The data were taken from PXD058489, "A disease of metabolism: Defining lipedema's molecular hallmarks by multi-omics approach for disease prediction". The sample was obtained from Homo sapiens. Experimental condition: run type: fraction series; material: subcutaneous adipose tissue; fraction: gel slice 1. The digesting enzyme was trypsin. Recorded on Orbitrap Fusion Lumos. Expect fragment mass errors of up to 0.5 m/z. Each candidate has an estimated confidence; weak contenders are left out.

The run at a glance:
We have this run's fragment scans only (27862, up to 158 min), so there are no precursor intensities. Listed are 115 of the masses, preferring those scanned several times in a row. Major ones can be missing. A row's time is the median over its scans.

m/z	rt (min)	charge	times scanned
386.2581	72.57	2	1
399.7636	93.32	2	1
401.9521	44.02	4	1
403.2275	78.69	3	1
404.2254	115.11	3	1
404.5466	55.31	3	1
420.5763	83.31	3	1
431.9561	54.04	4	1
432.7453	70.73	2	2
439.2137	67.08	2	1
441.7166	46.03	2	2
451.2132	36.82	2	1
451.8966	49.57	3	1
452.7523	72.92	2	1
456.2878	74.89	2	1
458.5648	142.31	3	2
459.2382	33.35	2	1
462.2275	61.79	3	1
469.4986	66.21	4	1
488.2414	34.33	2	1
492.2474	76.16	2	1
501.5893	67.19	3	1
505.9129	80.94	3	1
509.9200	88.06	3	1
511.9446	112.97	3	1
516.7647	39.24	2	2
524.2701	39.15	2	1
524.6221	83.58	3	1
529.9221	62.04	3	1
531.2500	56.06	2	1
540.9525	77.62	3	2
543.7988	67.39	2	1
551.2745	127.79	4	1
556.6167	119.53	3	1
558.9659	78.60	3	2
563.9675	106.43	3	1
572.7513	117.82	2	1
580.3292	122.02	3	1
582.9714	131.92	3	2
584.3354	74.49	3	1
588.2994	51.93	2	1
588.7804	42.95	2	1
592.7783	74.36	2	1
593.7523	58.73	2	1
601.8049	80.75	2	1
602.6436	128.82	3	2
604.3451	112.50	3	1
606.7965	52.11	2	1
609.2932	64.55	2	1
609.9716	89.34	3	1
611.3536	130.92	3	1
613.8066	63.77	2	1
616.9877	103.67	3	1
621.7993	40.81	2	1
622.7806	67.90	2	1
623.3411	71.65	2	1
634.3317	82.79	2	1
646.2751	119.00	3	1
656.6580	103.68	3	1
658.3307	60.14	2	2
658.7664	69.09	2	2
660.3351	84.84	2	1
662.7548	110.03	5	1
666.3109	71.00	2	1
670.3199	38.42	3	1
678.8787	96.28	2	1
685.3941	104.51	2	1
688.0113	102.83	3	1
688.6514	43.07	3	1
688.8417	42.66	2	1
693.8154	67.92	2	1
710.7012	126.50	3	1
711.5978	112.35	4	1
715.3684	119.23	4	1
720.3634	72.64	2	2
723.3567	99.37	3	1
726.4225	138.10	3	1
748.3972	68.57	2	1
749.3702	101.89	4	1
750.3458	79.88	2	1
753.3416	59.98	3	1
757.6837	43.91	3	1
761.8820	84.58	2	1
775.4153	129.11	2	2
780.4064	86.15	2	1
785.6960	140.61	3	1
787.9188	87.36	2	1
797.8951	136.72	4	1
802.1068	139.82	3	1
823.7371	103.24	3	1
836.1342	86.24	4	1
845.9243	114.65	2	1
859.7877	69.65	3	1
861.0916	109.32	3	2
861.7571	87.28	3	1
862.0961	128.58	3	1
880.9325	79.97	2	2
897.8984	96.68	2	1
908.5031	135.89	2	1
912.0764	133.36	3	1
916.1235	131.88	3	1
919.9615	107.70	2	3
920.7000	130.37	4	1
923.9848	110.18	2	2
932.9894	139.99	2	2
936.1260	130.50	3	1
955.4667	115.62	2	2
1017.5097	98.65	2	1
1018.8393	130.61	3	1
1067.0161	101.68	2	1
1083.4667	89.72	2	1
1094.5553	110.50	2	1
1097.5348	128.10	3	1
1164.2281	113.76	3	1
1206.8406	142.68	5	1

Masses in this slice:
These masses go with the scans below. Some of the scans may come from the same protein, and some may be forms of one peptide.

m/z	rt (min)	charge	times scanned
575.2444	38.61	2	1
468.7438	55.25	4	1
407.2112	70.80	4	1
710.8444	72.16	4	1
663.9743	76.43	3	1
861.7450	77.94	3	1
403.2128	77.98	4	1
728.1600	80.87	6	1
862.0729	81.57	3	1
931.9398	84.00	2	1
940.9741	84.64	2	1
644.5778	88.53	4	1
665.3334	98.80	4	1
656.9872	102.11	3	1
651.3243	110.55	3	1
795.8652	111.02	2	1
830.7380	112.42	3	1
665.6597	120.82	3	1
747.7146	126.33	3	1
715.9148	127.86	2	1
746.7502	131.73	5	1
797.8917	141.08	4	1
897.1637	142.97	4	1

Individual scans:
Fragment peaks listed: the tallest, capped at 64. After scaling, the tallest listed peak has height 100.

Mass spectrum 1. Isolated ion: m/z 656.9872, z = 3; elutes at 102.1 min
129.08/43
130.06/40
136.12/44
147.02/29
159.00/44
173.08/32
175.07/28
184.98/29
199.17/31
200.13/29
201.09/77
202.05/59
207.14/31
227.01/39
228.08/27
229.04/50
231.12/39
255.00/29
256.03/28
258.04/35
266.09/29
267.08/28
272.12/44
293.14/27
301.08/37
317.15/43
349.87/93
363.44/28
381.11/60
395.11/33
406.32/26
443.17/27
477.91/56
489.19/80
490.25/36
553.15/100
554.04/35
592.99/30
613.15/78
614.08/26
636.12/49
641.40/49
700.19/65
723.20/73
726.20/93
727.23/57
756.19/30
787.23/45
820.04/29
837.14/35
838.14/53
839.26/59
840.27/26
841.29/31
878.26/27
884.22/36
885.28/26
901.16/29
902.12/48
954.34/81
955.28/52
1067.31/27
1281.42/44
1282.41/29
Annotation: 147.02 [y1+] | 266.09 [b2+] | 363.44 [b6++] | 381.11 [y3+] | 395.11 [b3+] | 443.17 [y8-NH3++ or y8-H2O++] | 477.91 [b8++] | 553.15 [y5+] | 554.04 [y5+ iso1] | 613.15 [b5+] | 614.08 [b5+ iso1] | 700.19 [y6+] | 726.20 [b6+] | 727.23 [b6+ iso1] | 787.23 [y7+] | 838.14 [b15++] | 839.26 [b7+] | 840.27 [b7+ iso1] | 902.12 [y8+] | 954.34 [b8+] | 955.28 [b8+ iso1] | 1067.31 [b9+]
First choice: KHEAFLLDLN[+0.9840]SFGDSM[+15.9949]K
Conf.: favoured, 65%
Alternative assignments: KHEAFLLDLNSFGDSM[+15.9949]K picked at isotope +1 [outside chance, 30%]
The extra dalton could be deamidation or an isotope peak.
From: Spectrin alpha chain, erythrocytic 1 (SPTA1, P02549)

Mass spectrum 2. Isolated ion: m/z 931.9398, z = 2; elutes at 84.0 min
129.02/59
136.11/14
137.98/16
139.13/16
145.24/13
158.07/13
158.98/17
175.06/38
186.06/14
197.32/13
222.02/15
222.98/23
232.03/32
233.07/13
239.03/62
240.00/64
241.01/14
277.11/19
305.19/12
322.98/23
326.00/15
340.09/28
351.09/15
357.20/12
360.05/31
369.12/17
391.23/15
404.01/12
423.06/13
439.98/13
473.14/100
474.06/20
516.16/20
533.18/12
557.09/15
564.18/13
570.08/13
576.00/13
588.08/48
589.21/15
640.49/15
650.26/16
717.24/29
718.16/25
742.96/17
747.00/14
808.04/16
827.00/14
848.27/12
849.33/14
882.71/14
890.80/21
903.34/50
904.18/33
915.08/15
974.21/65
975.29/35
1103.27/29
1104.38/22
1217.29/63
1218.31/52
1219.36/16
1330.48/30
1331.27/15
Annotation: 158.98 [W immonium] | 175.06 [y1+] | 232.03 [y2+] | 239.03 [b2-H2O+] | 240.00 [b2-NH3+] | 360.05 [y3+] | 404.01 [b3+] | 473.14 [y4+] | 474.06 [y4+ iso1] | 516.16 [b4-NH3+] | 533.18 [b4+] | 588.08 [y5+] | 589.21 [y5+ iso1] | 717.24 [y6+] | 903.34 [y7+] | 904.18 [y7+ iso1] | 974.21 [y8+] | 975.29 [y8+ iso1] | 1103.27 [y9+] | 1104.38 [y9+ iso1] | 1217.29 [y10+] | 1218.31 [y10+ iso1] | 1330.48 [y11+]
First choice: QKM[+15.9949]ELNEAWEDLQGR
Conf.: secure, 99%
From: Spectrin alpha chain, erythrocytic 1 (SPTA1, P02549)

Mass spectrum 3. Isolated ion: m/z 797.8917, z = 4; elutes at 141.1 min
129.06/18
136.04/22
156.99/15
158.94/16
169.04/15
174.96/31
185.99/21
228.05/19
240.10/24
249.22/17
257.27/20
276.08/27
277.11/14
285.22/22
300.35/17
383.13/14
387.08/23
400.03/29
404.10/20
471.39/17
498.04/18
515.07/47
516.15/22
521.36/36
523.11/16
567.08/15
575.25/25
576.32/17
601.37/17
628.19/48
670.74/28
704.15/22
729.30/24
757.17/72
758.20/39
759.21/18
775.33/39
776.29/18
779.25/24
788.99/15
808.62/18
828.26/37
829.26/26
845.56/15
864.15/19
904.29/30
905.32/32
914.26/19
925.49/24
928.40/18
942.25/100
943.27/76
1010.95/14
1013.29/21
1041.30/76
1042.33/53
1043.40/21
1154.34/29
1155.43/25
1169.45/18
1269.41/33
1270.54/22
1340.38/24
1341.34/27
Annotation: 136.04 [Y immonium] | 156.99 [y1-H2O+] | 158.94 [W immonium] | 174.96 [y1+] | 400.03 [b3+] | 498.04 [b4-NH3+] | 515.07 [b4+] | 516.15 [b4+ iso1] | 521.36 [b9++ or y8++] | 575.25 [y4+] | 628.19 [b5+] | 670.74 [y11++] | 704.15 [y5+] | 757.17 [b6+] | 758.20 [b6+ iso1] | 775.33 [y6+] | 776.29 [y6+ iso1] | 808.62 [y13++] | 828.26 [b7+] | 904.29 [y7+] | 914.26 [a8+] | 942.25 [b8+] | 943.27 [b8+ iso1] | 1041.30 [b9+ or y8+] | 1154.34 [y9+] | 1155.43 [y9+ iso1] | 1169.45 [b10+] | 1269.41 [y10+] | 1270.54 [y10+ iso1] | 1340.38 [y11+]
First choice: RQN[+0.9840]DLEANVQFQQYLADLHEAETWIR
Conf.: probable, 90%
Alternative assignments: RQ[+0.9840]NDLEANVQFQQYLADLHEAETWIR [outside chance, 10%]
The site of the modification is ambiguous.
From: Spectrin alpha chain, erythrocytic 1 (SPTA1, P02549)

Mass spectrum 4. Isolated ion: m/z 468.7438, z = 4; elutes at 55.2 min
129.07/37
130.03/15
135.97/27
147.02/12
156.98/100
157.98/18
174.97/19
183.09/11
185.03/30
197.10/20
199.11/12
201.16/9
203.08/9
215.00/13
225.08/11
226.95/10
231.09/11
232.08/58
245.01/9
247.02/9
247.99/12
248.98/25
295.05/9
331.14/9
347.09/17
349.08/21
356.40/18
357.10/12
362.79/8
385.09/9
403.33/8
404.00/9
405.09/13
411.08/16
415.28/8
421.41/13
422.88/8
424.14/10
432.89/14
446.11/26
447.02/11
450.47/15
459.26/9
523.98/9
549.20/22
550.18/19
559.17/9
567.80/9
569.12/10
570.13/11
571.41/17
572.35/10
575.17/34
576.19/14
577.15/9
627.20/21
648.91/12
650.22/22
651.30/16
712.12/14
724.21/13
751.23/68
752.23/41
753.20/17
Annotation: no assignments
First choice: unassigned

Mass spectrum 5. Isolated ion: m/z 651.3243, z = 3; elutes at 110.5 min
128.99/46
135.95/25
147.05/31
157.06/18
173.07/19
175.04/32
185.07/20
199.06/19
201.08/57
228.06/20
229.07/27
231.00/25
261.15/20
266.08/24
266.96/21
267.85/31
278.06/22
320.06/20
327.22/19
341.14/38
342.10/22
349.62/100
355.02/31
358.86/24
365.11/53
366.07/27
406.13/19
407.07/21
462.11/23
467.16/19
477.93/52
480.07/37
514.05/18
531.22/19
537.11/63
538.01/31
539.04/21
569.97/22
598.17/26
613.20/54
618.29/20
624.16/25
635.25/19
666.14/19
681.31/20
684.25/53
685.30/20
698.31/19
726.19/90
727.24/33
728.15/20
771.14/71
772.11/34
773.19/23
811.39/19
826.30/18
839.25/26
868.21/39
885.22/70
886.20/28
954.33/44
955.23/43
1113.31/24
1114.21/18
Annotation: 128.99 [y1-H2O+] | 147.05 [y1+] | 266.08 [b2+] | 278.06 [y2+] | 365.11 [y3+] | 462.11 [y4-H2O+] | 477.93 [b8++] | 480.07 [y4+] | 537.11 [y5+] | 613.20 [b5+] | 635.25 [b11++] | 666.14 [y6-H2O+] | 684.25 [y6+] | 685.30 [y6+ iso1] | 698.31 [a6+] | 726.19 [b6+] | 727.24 [b6+ iso1] | 771.14 [y7+] | 772.11 [y7+ iso1] | 811.39 [a7+] | 839.25 [b7+] | 885.22 [y8+] | 886.20 [y8+ iso1] | 954.33 [b8+] | 1113.31 [y10+] | 1114.21 [y10+ iso1]
First choice: KHEAFLLDLNSFGDSMK
Conf.: secure, 99%
From: Spectrin alpha chain, erythrocytic 1 (SPTA1, P02549)

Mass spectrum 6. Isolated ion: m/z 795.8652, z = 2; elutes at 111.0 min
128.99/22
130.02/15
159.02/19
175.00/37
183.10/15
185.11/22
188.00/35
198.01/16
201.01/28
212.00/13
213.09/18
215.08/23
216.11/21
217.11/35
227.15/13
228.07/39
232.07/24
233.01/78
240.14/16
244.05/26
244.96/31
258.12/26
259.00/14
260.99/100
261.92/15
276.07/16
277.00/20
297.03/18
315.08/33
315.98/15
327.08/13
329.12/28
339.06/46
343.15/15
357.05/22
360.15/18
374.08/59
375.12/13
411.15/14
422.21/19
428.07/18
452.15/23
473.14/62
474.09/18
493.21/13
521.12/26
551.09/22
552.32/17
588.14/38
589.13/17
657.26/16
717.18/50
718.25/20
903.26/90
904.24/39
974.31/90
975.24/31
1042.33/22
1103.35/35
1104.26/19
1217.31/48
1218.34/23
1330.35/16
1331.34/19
Against scan 2, this peptide measures about 272.15 Da lighter. The peaks in common include that scan's y4+, y5+, y6+, y7+, y8+, y9+, y10+ and y11+. Moved by the same mass: that scan's b4+ to 260.99 (b2+ here).
Annotation: 159.02 [W immonium] | 175.00 [y1+] | 232.07 [y2+] | 233.01 [a2+] | 260.99 [b2+] | 360.15 [y3+] | 374.08 [b3+] | 375.12 [b3+ iso1] | 452.15 [y7++] | 473.14 [y4+] | 474.09 [y4+ iso1] | 588.14 [y5+] | 717.18 [y6+] | 718.25 [y6+ iso1] | 903.26 [y7+] | 904.24 [y7+ iso1] | 974.31 [y8+] | 975.24 [y8+ iso1] | 1103.35 [y9+] | 1104.26 [y9+ iso1] | 1217.31 [y10+] | 1218.34 [y10+ iso1] | 1330.35 [y11+]
First choice: MELNEAWEDLQGR
Conf.: secure, 99%
From: Spectrin alpha chain, erythrocytic 1 (SPTA1, P02549)

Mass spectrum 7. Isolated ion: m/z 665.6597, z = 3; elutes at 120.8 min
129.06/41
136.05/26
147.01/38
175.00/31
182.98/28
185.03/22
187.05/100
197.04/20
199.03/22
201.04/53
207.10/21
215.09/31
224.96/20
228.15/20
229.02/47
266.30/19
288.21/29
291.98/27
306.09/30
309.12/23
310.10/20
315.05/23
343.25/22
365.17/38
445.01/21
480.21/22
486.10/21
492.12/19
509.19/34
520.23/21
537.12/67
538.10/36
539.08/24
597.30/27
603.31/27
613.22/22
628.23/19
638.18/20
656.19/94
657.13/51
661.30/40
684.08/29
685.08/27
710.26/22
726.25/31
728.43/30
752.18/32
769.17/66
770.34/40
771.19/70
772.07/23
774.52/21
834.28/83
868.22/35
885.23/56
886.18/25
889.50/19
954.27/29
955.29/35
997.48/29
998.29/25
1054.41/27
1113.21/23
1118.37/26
Against scan 5, the neutral mass is about 43.01 Da heavier. The peaks in common include that scan's y1+, y3+, y4+, y5+, y6+, y7+ and y8+. Shifted by that mass: scan 5's b2+ to 309.12, b6+ to 769.17, b8+ to 997.48.
Annotation: 129.06 [y1-H2O+] | 147.01 [y1+] | 182.98 [y3++] | 291.98 [b2-NH3+] | 309.12 [b2+] | 365.17 [y3+] | 480.21 [y4+] | 492.12 [b4-NH3+] | 509.19 [b4+] | 537.12 [y5+] | 613.22 [b10++] | 628.23 [a5+] | 638.18 [b5-H2O+] | 656.19 [b5+ or b11++] | 684.08 [y6+] | 769.17 [b6+] | 770.34 [b6+ iso1] | 771.19 [y7+] | 772.07 [y7+ iso1] | 885.23 [y8+] | 886.18 [y8+ iso1] | 997.48 [b8+]
First choice: K[+43.0058]HEAFLLDLNSFGDSMK
Conf.: favoured, 80%
Alternative assignments: [+43.0058]-KHEAFLLDLNSFGDSMK [outside chance, 10%]
The site of the modification is ambiguous.
From: Spectrin alpha chain, erythrocytic 1 (SPTA1, P02549)

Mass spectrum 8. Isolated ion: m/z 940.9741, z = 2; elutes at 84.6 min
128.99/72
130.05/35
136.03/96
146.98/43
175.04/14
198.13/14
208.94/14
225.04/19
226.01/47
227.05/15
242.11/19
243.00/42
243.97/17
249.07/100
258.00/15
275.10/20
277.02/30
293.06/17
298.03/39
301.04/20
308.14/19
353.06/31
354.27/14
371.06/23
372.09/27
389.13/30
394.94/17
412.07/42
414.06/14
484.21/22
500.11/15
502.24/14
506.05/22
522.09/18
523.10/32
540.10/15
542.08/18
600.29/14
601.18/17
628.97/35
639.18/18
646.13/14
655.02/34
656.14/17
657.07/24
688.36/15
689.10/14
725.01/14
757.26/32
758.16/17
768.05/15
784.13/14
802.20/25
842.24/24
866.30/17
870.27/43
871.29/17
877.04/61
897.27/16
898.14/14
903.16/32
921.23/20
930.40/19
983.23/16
Annotation: 128.99 [y1-H2O+] | 136.03 [Y immonium] | 146.98 [y1+] | 249.07 [a2+] | 258.00 [y2-NH3+] | 275.10 [y2+] | 277.02 [b2+] | 371.06 [y3-H2O+] | 372.09 [y3-NH3+] | 389.13 [y3+] | 484.21 [y4-H2O+] | 502.24 [y4+] | 688.36 [y5+] | 802.20 [y6+] | 930.40 [y7+]
First choice: LYEDSDDLKNWINKK
Conf.: secure, 99%
From: Spectrin alpha chain, erythrocytic 1 (SPTA1, P02549)

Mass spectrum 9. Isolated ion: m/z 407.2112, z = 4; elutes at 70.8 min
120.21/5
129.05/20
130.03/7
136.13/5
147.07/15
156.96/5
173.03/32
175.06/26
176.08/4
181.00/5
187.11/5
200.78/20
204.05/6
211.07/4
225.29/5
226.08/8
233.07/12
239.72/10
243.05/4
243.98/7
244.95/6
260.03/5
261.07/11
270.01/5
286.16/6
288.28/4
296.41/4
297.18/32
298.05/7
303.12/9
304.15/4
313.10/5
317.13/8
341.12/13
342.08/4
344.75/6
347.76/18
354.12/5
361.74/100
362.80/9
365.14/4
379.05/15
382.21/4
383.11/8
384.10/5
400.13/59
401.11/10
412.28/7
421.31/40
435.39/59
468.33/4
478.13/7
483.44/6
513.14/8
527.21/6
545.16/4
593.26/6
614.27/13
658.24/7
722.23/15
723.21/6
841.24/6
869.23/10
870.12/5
Annotation: 129.05 [a1+] | 175.06 [y1+] | 200.78 [y3++] | 239.72 [b4++] | 270.01 [b2+] | 297.18 [b5++] | 303.12 [y2+] | 313.10 [a3+] | 341.12 [b3+] | 361.74 [b6++] | 379.05 [y6++] | 383.11 [y3-NH3+] | 400.13 [y3+] | 401.11 [y3+ iso1] | 435.39 [b7++] | 478.13 [b4+] | 513.14 [y4+] | 593.26 [b5+] | 614.27 [b10++] | 722.23 [b6+] | 723.21 [b6+ iso1] | 869.23 [b7+] | 870.12 [b7+ iso1]
First choice: RLAHDEFPM[+15.9949]LPQR
Conf.: secure, 99%
From: Spectrin alpha chain, erythrocytic 1 (SPTA1, P02549)

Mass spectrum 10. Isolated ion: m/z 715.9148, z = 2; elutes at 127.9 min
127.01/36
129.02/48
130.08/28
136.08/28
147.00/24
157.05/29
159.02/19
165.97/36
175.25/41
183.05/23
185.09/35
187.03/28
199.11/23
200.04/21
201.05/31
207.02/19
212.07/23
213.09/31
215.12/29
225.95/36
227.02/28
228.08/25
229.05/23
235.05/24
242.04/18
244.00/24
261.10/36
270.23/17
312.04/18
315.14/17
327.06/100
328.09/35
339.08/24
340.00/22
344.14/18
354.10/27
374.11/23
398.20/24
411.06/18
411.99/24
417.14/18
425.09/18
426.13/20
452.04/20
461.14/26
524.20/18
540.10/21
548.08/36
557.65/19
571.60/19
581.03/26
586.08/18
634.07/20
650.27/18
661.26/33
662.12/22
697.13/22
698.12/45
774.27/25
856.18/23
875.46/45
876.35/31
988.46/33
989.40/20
Annotation: 129.02 [y1-H2O+] | 147.00 [y1+] | 201.05 [a2+] | 212.07 [b2-NH3+] | 229.05 [b2+] | 244.00 [y2-NH3+] | 261.10 [y2+] | 327.06 [b3-NH3+] | 344.14 [b3+] | 374.11 [y3+] | 425.09 [b4-H2O+] | 426.13 [b4-NH3+] | 461.14 [y4+] | 548.08 [y5+] | 661.26 [y6+] | 774.27 [y7+] | 875.46 [y8+] | 876.35 [y8+ iso1] | 988.46 [y9+] | 989.40 [y9+ iso1]
First choice: K[+43.0058]GDVLTLLSSINK
Conf.: probable, 85%
Alternative assignments: something unlisted [outside chance, 15%]
From: Spectrin alpha chain, erythrocytic 1 (SPTA1, P02549)

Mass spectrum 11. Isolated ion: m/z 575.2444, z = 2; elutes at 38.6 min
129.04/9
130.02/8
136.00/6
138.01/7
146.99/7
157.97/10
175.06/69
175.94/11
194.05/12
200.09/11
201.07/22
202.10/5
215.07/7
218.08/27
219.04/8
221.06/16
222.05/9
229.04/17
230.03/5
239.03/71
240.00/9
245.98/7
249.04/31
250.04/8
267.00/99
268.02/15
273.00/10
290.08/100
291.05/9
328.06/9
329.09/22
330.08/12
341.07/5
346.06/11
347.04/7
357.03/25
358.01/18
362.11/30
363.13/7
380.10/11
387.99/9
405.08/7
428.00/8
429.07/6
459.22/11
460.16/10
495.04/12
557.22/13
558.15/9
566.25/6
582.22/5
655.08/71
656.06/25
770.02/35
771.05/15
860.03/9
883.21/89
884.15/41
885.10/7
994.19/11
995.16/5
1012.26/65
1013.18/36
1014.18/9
Annotation: 136.00 [Y immonium] | 157.97 [y1-NH3+] | 175.06 [y1+] | 239.03 [a2+] | 249.04 [b2-H2O+] | 267.00 [b2+] | 273.00 [y2-NH3+] | 290.08 [y2+] | 328.06 [y5++] | 362.11 [b3-H2O+] | 363.13 [b3-H2O+ iso1] | 380.10 [b3+] | 387.99 [y3-NH3+] | 405.08 [y3+] | 495.04 [b4+] | 566.25 [precursor-H2O++] | 582.22 [b5+] | 655.08 [y5+] | 656.06 [y5+ iso1] | 770.02 [y6+] | 771.05 [y6+ iso1] | 883.21 [y7+] | 884.15 [y7+ iso1] | 1012.26 [y8+] | 1013.18 [y8+ iso1]
First choice: HEIDSYDDR
Conf.: secure, 99%
From: Spectrin alpha chain, erythrocytic 1 (SPTA1, P02549)

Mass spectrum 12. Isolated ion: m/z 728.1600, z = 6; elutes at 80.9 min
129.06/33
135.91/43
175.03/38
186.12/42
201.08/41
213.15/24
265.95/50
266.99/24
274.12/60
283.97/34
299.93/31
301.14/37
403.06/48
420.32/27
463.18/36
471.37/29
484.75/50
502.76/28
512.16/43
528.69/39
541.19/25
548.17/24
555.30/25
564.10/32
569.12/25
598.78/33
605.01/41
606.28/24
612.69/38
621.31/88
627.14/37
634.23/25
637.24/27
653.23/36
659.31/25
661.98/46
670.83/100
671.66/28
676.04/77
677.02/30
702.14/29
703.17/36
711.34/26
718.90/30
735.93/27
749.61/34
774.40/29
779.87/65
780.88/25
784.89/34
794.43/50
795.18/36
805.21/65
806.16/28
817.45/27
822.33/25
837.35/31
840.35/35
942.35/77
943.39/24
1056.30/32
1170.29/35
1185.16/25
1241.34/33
Annotation: 135.91 [Y immonium] | 175.03 [y1+] | 265.95 [b2+] | 274.12 [y2+] | 403.06 [y3+] | 420.32 [b6++] | 484.75 [b7++] | 528.69 [y9++] | 541.19 [b8++] | 598.78 [b9++] | 605.01 [y5+] | 621.31 [y11++] | 661.98 [y18+++] | 670.83 [y12++] | 676.04 [y6+] | 677.02 [y6+ iso1] | 702.14 [b5+] | 784.89 [y14++] | 794.43 [b19+++] | 805.21 [y7+] | 806.16 [y7+ iso1] | 822.33 [b6-NH3+] | 837.35 [b20+++] | 942.35 [y8+] | 943.39 [y8+ iso1] | 1056.30 [y9+] | 1241.34 [y11+]
First choice: HQQHK[+43.0058]HEIDSYDDRFQSADETGQDLVNANHEASDEVR
Conf.: uncertain, 55%
Alternative assignments: [+43.0058]-HQQHKHEIDSYDDRFQSADETGQDLVNANHEASDEVR [outside chance, 30%]; something unlisted [outside chance, 15%]
The site of the modification is ambiguous.
From: Spectrin alpha chain, erythrocytic 1 (SPTA1, P02549)

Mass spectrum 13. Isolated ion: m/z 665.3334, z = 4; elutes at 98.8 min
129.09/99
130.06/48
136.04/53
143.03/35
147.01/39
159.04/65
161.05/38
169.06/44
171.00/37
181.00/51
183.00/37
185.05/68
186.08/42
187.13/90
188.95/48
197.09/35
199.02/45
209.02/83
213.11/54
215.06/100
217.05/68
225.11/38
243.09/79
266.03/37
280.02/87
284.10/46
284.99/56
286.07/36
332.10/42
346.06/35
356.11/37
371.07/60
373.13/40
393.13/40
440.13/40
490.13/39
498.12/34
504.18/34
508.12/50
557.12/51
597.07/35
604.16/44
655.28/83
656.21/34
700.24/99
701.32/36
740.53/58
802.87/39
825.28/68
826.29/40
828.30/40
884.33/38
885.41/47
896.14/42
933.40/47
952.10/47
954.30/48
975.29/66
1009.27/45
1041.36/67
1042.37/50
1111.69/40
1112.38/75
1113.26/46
Annotation: 136.04 [Y immonium] | 147.01 [y1+] | 199.02 [a2+] | 266.03 [y2-H2O+] | 284.10 [y2+] | 371.07 [y3+] | 508.12 [y4+] | 655.28 [y5+] | 656.21 [y5+ iso1] | 825.28 [y7+] | 826.29 [y7+ iso1] | 952.10 [y17++] | 954.30 [y8+] | 1041.36 [y9+] | 1042.37 [y9+ iso1] | 1112.38 [y10+] | 1113.26 [y10+ iso1]
First choice: EPVLTSEDYGKDLVASEGLFHSHK
Conf.: secure, 99%
From: Spectrin alpha chain, erythrocytic 1 (SPTA1, P02549)

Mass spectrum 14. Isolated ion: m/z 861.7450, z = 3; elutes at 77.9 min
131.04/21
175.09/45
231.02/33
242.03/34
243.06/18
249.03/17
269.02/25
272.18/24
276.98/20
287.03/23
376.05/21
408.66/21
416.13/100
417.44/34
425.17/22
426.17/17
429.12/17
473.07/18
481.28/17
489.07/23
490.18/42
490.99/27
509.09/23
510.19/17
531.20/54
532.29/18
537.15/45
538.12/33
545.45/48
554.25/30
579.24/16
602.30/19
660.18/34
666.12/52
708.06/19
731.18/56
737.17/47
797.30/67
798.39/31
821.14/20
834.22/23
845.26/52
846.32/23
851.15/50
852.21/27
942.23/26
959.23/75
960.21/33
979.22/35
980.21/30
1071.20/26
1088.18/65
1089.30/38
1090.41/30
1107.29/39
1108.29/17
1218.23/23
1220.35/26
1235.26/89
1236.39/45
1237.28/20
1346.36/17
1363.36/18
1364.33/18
Annotation: 175.09 [y1+] | 269.02 [b5++ or b3-H2O+] | 287.03 [b3+] | 416.13 [y3+] | 490.18 [b9++] | 509.09 [a5+] | 531.20 [y4+] | 532.29 [y4+ iso1] | 537.15 [b5+] | 554.25 [b10++] | 660.18 [y5+] | 666.12 [b6+] | 731.18 [y6+] | 737.17 [b7+] | 834.22 [b8-NH3+] | 845.26 [y7+] | 846.32 [y7+ iso1] | 851.15 [b8+] | 852.21 [b8+ iso1] | 942.23 [y8-NH3+] | 959.23 [y8+] | 960.21 [y8+ iso1] | 979.22 [b9+] | 1071.20 [y9-NH3+] | 1088.18 [y9+] | 1089.30 [y9+ iso1] | 1107.29 [b10+] | 1108.29 [b10+ iso1] | 1220.35 [b11+] | 1235.26 [y10+] | 1236.39 [y10+ iso1] | 1363.36 [y11+] | 1364.33 [y11+ iso1]
First choice: GTQLHEANQQLQFENNAEDLQR
Conf.: secure, 99%
From: Spectrin alpha chain, erythrocytic 1 (SPTA1, P02549)

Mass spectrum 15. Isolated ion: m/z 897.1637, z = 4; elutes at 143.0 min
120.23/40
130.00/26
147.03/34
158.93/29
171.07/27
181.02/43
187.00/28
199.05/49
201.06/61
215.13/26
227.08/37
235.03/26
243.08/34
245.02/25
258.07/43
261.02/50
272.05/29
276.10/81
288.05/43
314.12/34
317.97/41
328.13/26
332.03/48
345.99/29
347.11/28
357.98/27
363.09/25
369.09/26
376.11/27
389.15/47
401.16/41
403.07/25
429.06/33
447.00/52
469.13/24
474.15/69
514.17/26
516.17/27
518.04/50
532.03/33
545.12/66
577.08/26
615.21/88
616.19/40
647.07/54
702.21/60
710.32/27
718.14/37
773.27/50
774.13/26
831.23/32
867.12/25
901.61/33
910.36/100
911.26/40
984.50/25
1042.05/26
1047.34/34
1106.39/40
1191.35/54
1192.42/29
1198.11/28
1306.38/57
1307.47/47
Annotation: 147.03 [y1+] | 158.93 [a2+] | 187.00 [b2+] | 276.10 [y2+] | 317.97 [b3+] | 389.15 [y3+] | 447.00 [b4+] | 518.04 [b5+] | 615.21 [y5+] | 616.19 [y5+ iso1] | 647.07 [b6+] | 702.21 [y6+] | 710.32 [y13++] | 718.14 [b7+] | 773.27 [y7+] | 774.13 [y7+ iso1] | 831.23 [y15++] | 867.12 [y16++] | 910.36 [y8+] | 911.26 [y8+ iso1] | 1047.34 [y9+] | 1106.39 [y20++] | 1191.35 [b11+ or y11+] | 1198.11 [y22++ or b22++] | 1306.38 [y12+] | 1307.47 [y12+ iso1]
First choice: ADMEAEAPTFQALEDFSAELIDSGHHASPEIEK
Conf.: secure, 99%
From: Spectrin alpha chain, erythrocytic 1 (SPTA1, P02549)

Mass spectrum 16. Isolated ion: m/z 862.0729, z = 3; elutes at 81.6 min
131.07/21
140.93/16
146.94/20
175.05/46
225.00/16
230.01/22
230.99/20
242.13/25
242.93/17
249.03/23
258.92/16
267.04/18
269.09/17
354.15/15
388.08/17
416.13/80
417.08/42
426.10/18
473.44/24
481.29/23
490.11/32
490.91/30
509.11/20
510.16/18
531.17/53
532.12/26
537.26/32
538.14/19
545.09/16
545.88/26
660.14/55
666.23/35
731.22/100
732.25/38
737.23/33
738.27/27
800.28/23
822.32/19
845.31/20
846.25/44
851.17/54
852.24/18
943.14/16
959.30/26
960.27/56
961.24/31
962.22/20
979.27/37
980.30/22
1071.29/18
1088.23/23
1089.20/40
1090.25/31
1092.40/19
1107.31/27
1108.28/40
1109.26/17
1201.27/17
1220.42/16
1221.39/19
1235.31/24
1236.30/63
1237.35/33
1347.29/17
Compared with scan 14, this peptide measures about 0.98 Da heavier. Recurring here: that scan's b9++, b10+, b11+, y1+, y3+, y4+, y5+ and y6+.
Annotation: 131.07 [a2+] | 140.93 [b2-H2O+] | 175.05 [y1+] | 258.92 [a3+] | 269.09 [b5++ or b3-H2O+] | 416.13 [y3+] | 426.10 [b8++] | 490.11 [b9++] | 509.11 [a5+] | 531.17 [y4+] | 537.26 [b5+] | 545.09 [y9++ or b10-H2O++] | 660.14 [y5+] | 666.23 [b6+] | 731.22 [y6+] | 732.25 [y6+ iso1] | 737.23 [b7+] | 846.25 [y7+] | 851.17 [b8+] | 852.24 [b8+ iso1] | 960.27 [y8+] | 961.24 [y8+ iso1] | 979.27 [b9+] | 980.30 [b9+ iso1] | 1071.29 [y9-H2O+] | 1089.20 [y9+] | 1090.25 [y9+ iso1] | 1107.31 [b10+] | 1220.42 [b11+] | 1236.30 [y10+] | 1237.35 [y10+ iso1]
First choice: GTQLHEANQQLQFENN[+0.9840]AEDLQR
Conf.: uncertain, 60%
Alternative assignments: GTQLHEANQQLQFEN[+0.9840]NAEDLQR [outside chance, 30%]
The site of the modification is ambiguous.
From: Spectrin alpha chain, erythrocytic 1 (SPTA1, P02549)

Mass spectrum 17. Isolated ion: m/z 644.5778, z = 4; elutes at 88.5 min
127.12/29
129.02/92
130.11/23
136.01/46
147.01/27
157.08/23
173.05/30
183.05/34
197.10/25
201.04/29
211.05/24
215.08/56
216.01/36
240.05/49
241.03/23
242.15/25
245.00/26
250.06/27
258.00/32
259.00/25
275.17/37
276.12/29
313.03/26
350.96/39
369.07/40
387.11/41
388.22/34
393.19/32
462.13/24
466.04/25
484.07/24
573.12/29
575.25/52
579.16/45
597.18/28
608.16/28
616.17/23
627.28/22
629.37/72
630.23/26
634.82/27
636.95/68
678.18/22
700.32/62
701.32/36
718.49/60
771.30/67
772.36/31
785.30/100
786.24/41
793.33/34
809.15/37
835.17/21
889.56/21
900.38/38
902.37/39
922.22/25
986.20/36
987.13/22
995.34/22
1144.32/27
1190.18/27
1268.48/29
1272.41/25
Annotation: 129.02 [y1-H2O+] | 136.01 [Y immonium] | 147.01 [y1+] | 240.05 [b2-H2O+] | 258.00 [b2+] | 275.17 [y2+] | 369.07 [b3-H2O+] | 387.11 [b3+] | 388.22 [y3+] | 484.07 [b4+] | 597.18 [b5+] | 608.16 [y12++] | 627.28 [y18+++] | 629.37 [y6+] | 630.23 [y6+ iso1] | 636.95 [y13++] | 700.32 [y7+] | 701.32 [y7+ iso1] | 718.49 [y14++] | 771.30 [y8+] | 772.36 [y8+ iso1] | 793.33 [b7-H2O+] | 900.38 [y9+]
First choice: EKEPIVDNTNYGADEEAAGALLKK
Conf.: secure, 99%
From: Spectrin alpha chain, erythrocytic 1 (SPTA1, P02549)

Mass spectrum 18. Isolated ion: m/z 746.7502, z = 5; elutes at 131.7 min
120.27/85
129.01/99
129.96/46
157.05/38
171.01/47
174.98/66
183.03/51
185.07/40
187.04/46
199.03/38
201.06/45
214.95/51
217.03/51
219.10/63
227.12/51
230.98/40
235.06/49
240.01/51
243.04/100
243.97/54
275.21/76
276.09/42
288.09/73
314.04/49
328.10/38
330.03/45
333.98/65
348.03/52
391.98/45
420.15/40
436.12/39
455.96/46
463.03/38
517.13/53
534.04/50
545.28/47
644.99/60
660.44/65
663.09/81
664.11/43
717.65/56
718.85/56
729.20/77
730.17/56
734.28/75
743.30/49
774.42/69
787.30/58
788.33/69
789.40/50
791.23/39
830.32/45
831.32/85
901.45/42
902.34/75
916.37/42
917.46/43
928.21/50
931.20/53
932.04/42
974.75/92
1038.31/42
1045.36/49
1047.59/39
Annotation: 120.27 [F immonium] | 187.04 [b2+] | 275.21 [y2+] | 333.98 [b3+] | 463.03 [b4+] | 517.13 [y4+] | 534.04 [b5+] | 663.09 [b6+] | 664.11 [b6+ iso1] | 734.28 [b7+] | 830.32 [y7+] | 831.32 [b8+] | 901.45 [y8+] | 931.20 [y17++] | 974.75 [y18++] | 1038.31 [y9+]
First choice: ADM[+15.9949]EAEAPTFQALEDFSAELIDSGHHASPEIEKK
Conf.: secure, 99%
From: Spectrin alpha chain, erythrocytic 1 (SPTA1, P02549)

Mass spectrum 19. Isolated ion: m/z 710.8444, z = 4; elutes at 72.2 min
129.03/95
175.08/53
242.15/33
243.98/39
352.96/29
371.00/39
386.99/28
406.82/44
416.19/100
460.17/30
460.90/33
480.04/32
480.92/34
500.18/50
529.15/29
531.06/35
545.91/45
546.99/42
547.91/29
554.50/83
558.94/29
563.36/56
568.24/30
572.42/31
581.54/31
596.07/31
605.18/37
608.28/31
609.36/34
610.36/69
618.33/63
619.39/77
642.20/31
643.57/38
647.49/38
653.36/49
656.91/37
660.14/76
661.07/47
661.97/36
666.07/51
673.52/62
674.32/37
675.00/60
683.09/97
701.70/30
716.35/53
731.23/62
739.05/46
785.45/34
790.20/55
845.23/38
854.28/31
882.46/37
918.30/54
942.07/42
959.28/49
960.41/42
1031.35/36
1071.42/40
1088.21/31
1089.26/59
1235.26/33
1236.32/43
Annotation: 129.03 [b2++] | 175.08 [y1+] | 386.99 [a4+] | 416.19 [y3+] | 531.06 [y4+] | 660.14 [y5+] | 683.09 [b12++] | 731.23 [y6+] | 739.05 [y12++ or b13++] | 845.23 [y7+] | 959.28 [y8+] | 1088.21 [y9+] | 1235.26 [y10+]
First choice: QKGTQLHEAN[+0.9840]QQLQFENNAEDLQR
Conf.: outside chance, 35%
Alternative assignments: QKGTQLHEANQQLQFEN[+0.9840]NAEDLQR [outside chance, 15%]; QKGTQLHEANQ[+0.9840]QLQFENNAEDLQR [outside chance, 10%]; QKGTQLHEANQQ[+0.9840]LQFENNAEDLQR [outside chance, 10%]; something unlisted [outside chance, 30%]
The site of the modification is ambiguous.
From: Spectrin alpha chain, erythrocytic 1 (SPTA1, P02549), if the peptide is right

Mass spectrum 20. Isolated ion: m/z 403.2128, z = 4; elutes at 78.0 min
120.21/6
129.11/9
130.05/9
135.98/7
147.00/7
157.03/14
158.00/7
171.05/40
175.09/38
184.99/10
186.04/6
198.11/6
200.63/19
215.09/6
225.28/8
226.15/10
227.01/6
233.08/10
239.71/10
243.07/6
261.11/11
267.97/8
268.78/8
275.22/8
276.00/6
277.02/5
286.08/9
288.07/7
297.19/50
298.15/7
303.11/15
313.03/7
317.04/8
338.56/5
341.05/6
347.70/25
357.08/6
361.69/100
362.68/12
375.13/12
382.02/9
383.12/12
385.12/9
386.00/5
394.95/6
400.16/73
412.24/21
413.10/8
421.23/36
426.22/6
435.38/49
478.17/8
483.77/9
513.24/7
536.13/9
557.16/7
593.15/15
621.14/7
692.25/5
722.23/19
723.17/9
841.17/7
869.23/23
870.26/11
Compared with scan 9, this peptide measures about 15.99 Da lighter. Shared peaks include that scan's b6++, b7+, b7++, y1+, y2+, y3+, y3++ and y4+.
Annotation: 129.11 [a1+] | 157.03 [y1-H2O+] | 171.05 [b3++] | 175.09 [y1+] | 200.63 [y3++] | 239.71 [b4++] | 286.08 [y2-NH3+] | 297.19 [b5++] | 303.11 [y2+] | 341.05 [b3+] | 361.69 [b6++] | 383.12 [y3-NH3+] | 400.16 [y3+] | 435.38 [b7++] | 478.17 [b4+] | 483.77 [b8++] | 513.24 [y4+] | 593.15 [b5+] | 722.23 [b6+] | 723.17 [b6+ iso1] | 869.23 [b7+] | 870.26 [b7+ iso1]
First choice: RLAHDEFPMLPQR
Conf.: secure, 99%
From: Spectrin alpha chain, erythrocytic 1 (SPTA1, P02549)

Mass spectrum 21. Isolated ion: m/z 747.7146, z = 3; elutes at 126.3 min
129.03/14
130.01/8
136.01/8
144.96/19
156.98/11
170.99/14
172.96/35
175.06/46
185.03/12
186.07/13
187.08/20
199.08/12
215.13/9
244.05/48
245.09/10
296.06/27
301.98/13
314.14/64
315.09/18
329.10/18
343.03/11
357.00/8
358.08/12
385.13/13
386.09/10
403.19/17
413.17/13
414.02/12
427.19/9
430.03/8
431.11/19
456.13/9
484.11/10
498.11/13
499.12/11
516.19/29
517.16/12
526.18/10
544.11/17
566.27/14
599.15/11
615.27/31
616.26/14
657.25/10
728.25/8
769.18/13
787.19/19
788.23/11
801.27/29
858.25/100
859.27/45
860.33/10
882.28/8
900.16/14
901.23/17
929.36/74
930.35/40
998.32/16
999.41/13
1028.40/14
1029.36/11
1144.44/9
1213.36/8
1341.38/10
Annotation: 144.96 [a2+] | 156.98 [y1-H2O+] | 172.96 [b2+] | 175.06 [y1+] | 244.05 [b3+] | 329.10 [a4+] | 357.00 [b4+] | 385.13 [y3-H2O+] | 403.19 [y3+] | 430.03 [y8++] | 516.19 [y4+] | 517.16 [y4+ iso1] | 526.18 [b6-NH3+] | 615.27 [y5+] | 616.26 [y5+ iso1] | 728.25 [y14++] | 769.18 [b8-H2O+] | 787.19 [b8+] | 788.23 [b8+ iso1] | 801.27 [y7+] | 858.25 [y8+] | 859.27 [y8+ iso1] | 882.28 [b9-H2O+] | 929.36 [y9+] | 930.35 [y9+ iso1] | 1028.40 [y10+] | 1029.36 [y10+ iso1] | 1213.36 [b12+]
First choice: TAAIN[+0.9840]ADELPTDVAGGEVLLDR
Conf.: favoured, 80%
Alternative assignments: something unlisted [outside chance, 20%]
From: Spectrin alpha chain, erythrocytic 1 (SPTA1, P02549), if the peptide is right

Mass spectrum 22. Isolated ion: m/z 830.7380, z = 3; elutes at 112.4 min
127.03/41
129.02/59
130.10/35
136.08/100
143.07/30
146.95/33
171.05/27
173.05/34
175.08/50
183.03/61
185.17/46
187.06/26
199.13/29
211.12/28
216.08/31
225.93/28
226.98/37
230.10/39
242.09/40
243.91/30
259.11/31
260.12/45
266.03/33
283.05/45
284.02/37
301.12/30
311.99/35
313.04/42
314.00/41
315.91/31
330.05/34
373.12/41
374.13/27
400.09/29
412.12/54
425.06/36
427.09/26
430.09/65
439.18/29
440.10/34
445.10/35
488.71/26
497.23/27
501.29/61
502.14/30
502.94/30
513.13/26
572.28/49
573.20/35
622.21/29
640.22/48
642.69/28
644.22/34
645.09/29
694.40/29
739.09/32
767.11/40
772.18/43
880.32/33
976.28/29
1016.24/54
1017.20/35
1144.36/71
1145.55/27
Annotation: 129.02 [y1-H2O+] | 136.08 [Y immonium] | 146.95 [y1+] | 173.05 [b1+] | 187.06 [y3++] | 242.09 [y2-H2O+] | 260.12 [y2+] | 283.05 [b2-H2O+] | 301.12 [b2+] | 373.12 [y3+] | 412.12 [b3-H2O+] | 430.09 [b3+] | 501.29 [y5+] | 572.28 [y6+] | 622.21 [b5-H2O+] | 640.22 [b5+] | 1144.36 [y12+] | 1145.55 [y12+ iso1]
First choice: [+43.0058]-EKEPIVDNTNYGADEEAAGALLK
Conf.: probable, 85%
Alternative assignments: something unlisted [outside chance, 15%]
From: Spectrin alpha chain, erythrocytic 1 (SPTA1, P02549)

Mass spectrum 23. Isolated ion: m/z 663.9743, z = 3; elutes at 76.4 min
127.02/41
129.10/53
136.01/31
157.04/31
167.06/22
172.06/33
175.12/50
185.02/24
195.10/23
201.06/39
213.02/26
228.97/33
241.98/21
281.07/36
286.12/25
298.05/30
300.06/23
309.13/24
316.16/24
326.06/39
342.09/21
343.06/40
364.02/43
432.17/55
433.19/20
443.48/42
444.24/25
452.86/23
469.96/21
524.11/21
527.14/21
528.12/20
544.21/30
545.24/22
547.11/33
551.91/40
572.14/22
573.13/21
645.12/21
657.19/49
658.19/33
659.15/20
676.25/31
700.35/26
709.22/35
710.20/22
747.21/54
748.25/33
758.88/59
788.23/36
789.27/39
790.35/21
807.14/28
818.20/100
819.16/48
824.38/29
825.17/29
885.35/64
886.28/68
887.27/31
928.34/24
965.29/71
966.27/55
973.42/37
Annotation: 157.04 [y1-H2O+] | 167.06 [y3++] | 172.06 [b2+ or b3++] | 175.12 [y1+] | 343.06 [b3+] | 432.17 [y4+] | 433.19 [y4+ iso1] | 547.11 [y5+] | 551.91 [y10++] | 645.12 [y17+++ or y12++] | 676.25 [y6+] | 700.35 [y13-H2O++] | 709.22 [y13++] | 747.21 [y7+] | 748.25 [y7+ iso1] | 758.88 [y14++] | 818.20 [y8+] | 819.16 [y8+ iso1] | 824.38 [y15++] | 965.29 [y9+] | 966.27 [y9+ iso1]
First choice: GNK[+43.0058]MVEEGHFAAEDVASR
Conf.: favoured, 75%
Alternative assignments: [+43.0058]-GNKMVEEGHFAAEDVASR [outside chance, 10%]
The site of the modification is ambiguous.
From: Spectrin alpha chain, erythrocytic 1 (SPTA1, P02549)

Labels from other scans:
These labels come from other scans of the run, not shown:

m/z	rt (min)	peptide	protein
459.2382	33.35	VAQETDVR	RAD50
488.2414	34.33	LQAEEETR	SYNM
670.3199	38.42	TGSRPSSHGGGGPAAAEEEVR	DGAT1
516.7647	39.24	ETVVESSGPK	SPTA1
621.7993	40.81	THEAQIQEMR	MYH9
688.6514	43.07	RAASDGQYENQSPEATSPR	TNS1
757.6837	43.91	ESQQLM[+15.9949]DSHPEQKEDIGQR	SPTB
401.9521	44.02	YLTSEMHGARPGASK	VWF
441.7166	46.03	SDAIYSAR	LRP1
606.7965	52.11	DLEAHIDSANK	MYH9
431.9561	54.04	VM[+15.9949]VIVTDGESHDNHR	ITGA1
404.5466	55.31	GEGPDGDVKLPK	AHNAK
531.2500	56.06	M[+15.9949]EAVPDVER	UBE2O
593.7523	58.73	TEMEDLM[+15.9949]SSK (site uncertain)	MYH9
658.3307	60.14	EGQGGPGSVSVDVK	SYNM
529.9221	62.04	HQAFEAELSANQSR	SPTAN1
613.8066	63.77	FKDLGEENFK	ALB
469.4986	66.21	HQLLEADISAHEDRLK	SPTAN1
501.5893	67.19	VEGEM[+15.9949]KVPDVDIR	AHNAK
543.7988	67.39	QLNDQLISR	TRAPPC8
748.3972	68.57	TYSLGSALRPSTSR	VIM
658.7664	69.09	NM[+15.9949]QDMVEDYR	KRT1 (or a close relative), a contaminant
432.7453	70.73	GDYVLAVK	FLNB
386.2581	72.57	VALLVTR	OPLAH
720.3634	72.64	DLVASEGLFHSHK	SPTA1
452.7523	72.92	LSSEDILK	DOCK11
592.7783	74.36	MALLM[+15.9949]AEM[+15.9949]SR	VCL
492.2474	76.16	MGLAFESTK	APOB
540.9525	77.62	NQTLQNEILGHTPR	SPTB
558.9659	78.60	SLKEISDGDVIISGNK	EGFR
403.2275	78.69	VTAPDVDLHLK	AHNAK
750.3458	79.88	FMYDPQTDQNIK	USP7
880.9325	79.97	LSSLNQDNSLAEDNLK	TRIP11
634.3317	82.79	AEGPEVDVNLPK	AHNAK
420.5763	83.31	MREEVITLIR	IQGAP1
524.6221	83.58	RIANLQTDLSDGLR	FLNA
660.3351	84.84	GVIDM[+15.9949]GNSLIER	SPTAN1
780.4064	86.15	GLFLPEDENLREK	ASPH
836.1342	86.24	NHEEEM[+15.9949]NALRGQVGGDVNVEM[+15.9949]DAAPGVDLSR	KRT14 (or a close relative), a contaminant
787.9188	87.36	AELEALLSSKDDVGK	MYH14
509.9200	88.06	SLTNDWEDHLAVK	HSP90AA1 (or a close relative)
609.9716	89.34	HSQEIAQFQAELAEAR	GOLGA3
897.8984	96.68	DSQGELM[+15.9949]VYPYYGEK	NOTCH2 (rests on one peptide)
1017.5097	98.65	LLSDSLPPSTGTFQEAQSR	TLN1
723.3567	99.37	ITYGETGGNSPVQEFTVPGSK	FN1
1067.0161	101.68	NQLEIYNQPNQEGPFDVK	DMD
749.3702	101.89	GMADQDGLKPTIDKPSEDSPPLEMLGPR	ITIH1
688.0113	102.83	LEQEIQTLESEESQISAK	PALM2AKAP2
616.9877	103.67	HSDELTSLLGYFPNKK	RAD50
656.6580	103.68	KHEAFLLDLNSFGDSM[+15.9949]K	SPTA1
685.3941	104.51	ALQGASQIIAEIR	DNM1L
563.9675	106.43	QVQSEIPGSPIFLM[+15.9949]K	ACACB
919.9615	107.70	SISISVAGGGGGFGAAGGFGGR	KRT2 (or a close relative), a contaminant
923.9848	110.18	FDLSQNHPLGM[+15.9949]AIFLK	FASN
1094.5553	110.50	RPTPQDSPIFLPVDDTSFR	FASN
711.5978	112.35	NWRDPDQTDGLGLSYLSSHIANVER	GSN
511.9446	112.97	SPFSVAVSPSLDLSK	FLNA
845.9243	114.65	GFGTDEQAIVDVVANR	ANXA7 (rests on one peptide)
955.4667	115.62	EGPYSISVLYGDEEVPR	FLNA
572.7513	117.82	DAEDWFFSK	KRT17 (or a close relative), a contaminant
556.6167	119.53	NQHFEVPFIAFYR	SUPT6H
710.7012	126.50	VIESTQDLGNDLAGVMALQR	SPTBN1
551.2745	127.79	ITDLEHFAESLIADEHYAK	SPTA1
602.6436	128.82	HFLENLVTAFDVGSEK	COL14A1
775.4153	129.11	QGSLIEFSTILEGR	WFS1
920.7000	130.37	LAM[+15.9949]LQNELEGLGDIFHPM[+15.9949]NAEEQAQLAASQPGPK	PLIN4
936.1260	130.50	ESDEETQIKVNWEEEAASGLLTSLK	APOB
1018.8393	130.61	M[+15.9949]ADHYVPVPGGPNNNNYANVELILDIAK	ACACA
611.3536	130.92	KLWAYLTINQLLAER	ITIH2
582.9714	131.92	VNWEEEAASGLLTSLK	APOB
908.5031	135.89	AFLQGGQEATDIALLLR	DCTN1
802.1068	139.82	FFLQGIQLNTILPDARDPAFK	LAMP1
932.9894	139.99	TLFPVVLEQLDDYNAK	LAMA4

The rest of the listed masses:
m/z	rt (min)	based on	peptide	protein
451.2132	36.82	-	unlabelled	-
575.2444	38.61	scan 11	HEIDSYDDR	SPTA1
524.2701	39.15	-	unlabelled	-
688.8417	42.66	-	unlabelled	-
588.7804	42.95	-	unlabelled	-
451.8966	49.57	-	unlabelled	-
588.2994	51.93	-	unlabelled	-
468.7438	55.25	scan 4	unlabelled	-
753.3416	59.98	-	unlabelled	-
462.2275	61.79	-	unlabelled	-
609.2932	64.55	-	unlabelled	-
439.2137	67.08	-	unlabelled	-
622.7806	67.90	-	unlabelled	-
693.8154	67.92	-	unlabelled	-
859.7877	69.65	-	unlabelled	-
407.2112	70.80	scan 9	RLAHDEFPM[+15.9949]LPQR	SPTA1
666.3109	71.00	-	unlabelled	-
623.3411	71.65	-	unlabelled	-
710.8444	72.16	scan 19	QKGTQLHEAN[+0.9840]QQLQFENNAEDLQR (only a guess)	SPTA1, if the peptide is right
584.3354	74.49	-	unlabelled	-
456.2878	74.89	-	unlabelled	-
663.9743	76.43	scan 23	GNK[+43.0058]MVEEGHFAAEDVASR (site uncertain)	SPTA1
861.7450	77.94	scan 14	GTQLHEANQQLQFENNAEDLQR	SPTA1
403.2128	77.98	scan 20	RLAHDEFPMLPQR	SPTA1
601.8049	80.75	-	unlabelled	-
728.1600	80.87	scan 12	HQQHK[+43.0058]HEIDSYDDRFQSADETGQDLVNANHEASDEVR (site uncertain)	SPTA1
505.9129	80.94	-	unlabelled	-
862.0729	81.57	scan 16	GTQLHEANQQLQFENN[+0.9840]AEDLQR (site uncertain)	SPTA1
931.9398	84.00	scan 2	QKM[+15.9949]ELNEAWEDLQGR	SPTA1
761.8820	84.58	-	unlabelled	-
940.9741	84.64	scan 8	LYEDSDDLKNWINKK	SPTA1
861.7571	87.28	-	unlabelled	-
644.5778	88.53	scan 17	EKEPIVDNTNYGADEEAAGALLKK	SPTA1
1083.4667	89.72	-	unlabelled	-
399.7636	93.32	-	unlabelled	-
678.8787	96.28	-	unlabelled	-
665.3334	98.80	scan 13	EPVLTSEDYGKDLVASEGLFHSHK	SPTA1
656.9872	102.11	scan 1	KHEAFLLDLN[+0.9840]SFGDSM[+15.9949]K (uncertain)	SPTA1
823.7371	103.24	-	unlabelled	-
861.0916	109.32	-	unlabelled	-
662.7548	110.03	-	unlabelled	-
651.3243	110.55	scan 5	KHEAFLLDLNSFGDSMK	SPTA1
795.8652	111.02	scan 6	MELNEAWEDLQGR	SPTA1
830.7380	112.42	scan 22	[+43.0058]-EKEPIVDNTNYGADEEAAGALLK	SPTA1
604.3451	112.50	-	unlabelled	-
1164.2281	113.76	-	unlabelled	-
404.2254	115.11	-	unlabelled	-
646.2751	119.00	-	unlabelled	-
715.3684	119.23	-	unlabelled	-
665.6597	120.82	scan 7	K[+43.0058]HEAFLLDLNSFGDSMK (site uncertain)	SPTA1
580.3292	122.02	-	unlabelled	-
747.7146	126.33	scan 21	TAAIN[+0.9840]ADELPTDVAGGEVLLDR (uncertain)	SPTA1, if the peptide is right
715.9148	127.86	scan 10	K[+43.0058]GDVLTLLSSINK	SPTA1
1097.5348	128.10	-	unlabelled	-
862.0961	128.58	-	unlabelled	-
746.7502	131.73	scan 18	ADM[+15.9949]EAEAPTFQALEDFSAELIDSGHHASPEIEKK	SPTA1
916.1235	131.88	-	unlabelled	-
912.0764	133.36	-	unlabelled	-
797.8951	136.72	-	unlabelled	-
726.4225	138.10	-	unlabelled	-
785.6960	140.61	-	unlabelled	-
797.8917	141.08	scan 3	RQN[+0.9840]DLEANVQFQQYLADLHEAETWIR (site uncertain)	SPTA1
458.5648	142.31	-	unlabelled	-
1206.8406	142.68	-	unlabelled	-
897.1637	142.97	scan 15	ADMEAEAPTFQALEDFSAELIDSGHHASPEIEK	SPTA1

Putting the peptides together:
- Scans 1, 2, 3, 5, 6, 7, 8, 9, 10, 11, 12, 13, 14, 15, 16, 17, 18, 20, 22 and 23: 16 peptides of Spectrin alpha chain, erythrocytic 1 (SPTA1, P02549). These scans cover residues 284-307, 412-448, 587-601, 680-701, 856-873, 891-956, 1000-1012, 1033-1045, 1263-1277 and 1336-1369 of its 2419 residues. Scans 19 and 21 may belong here too.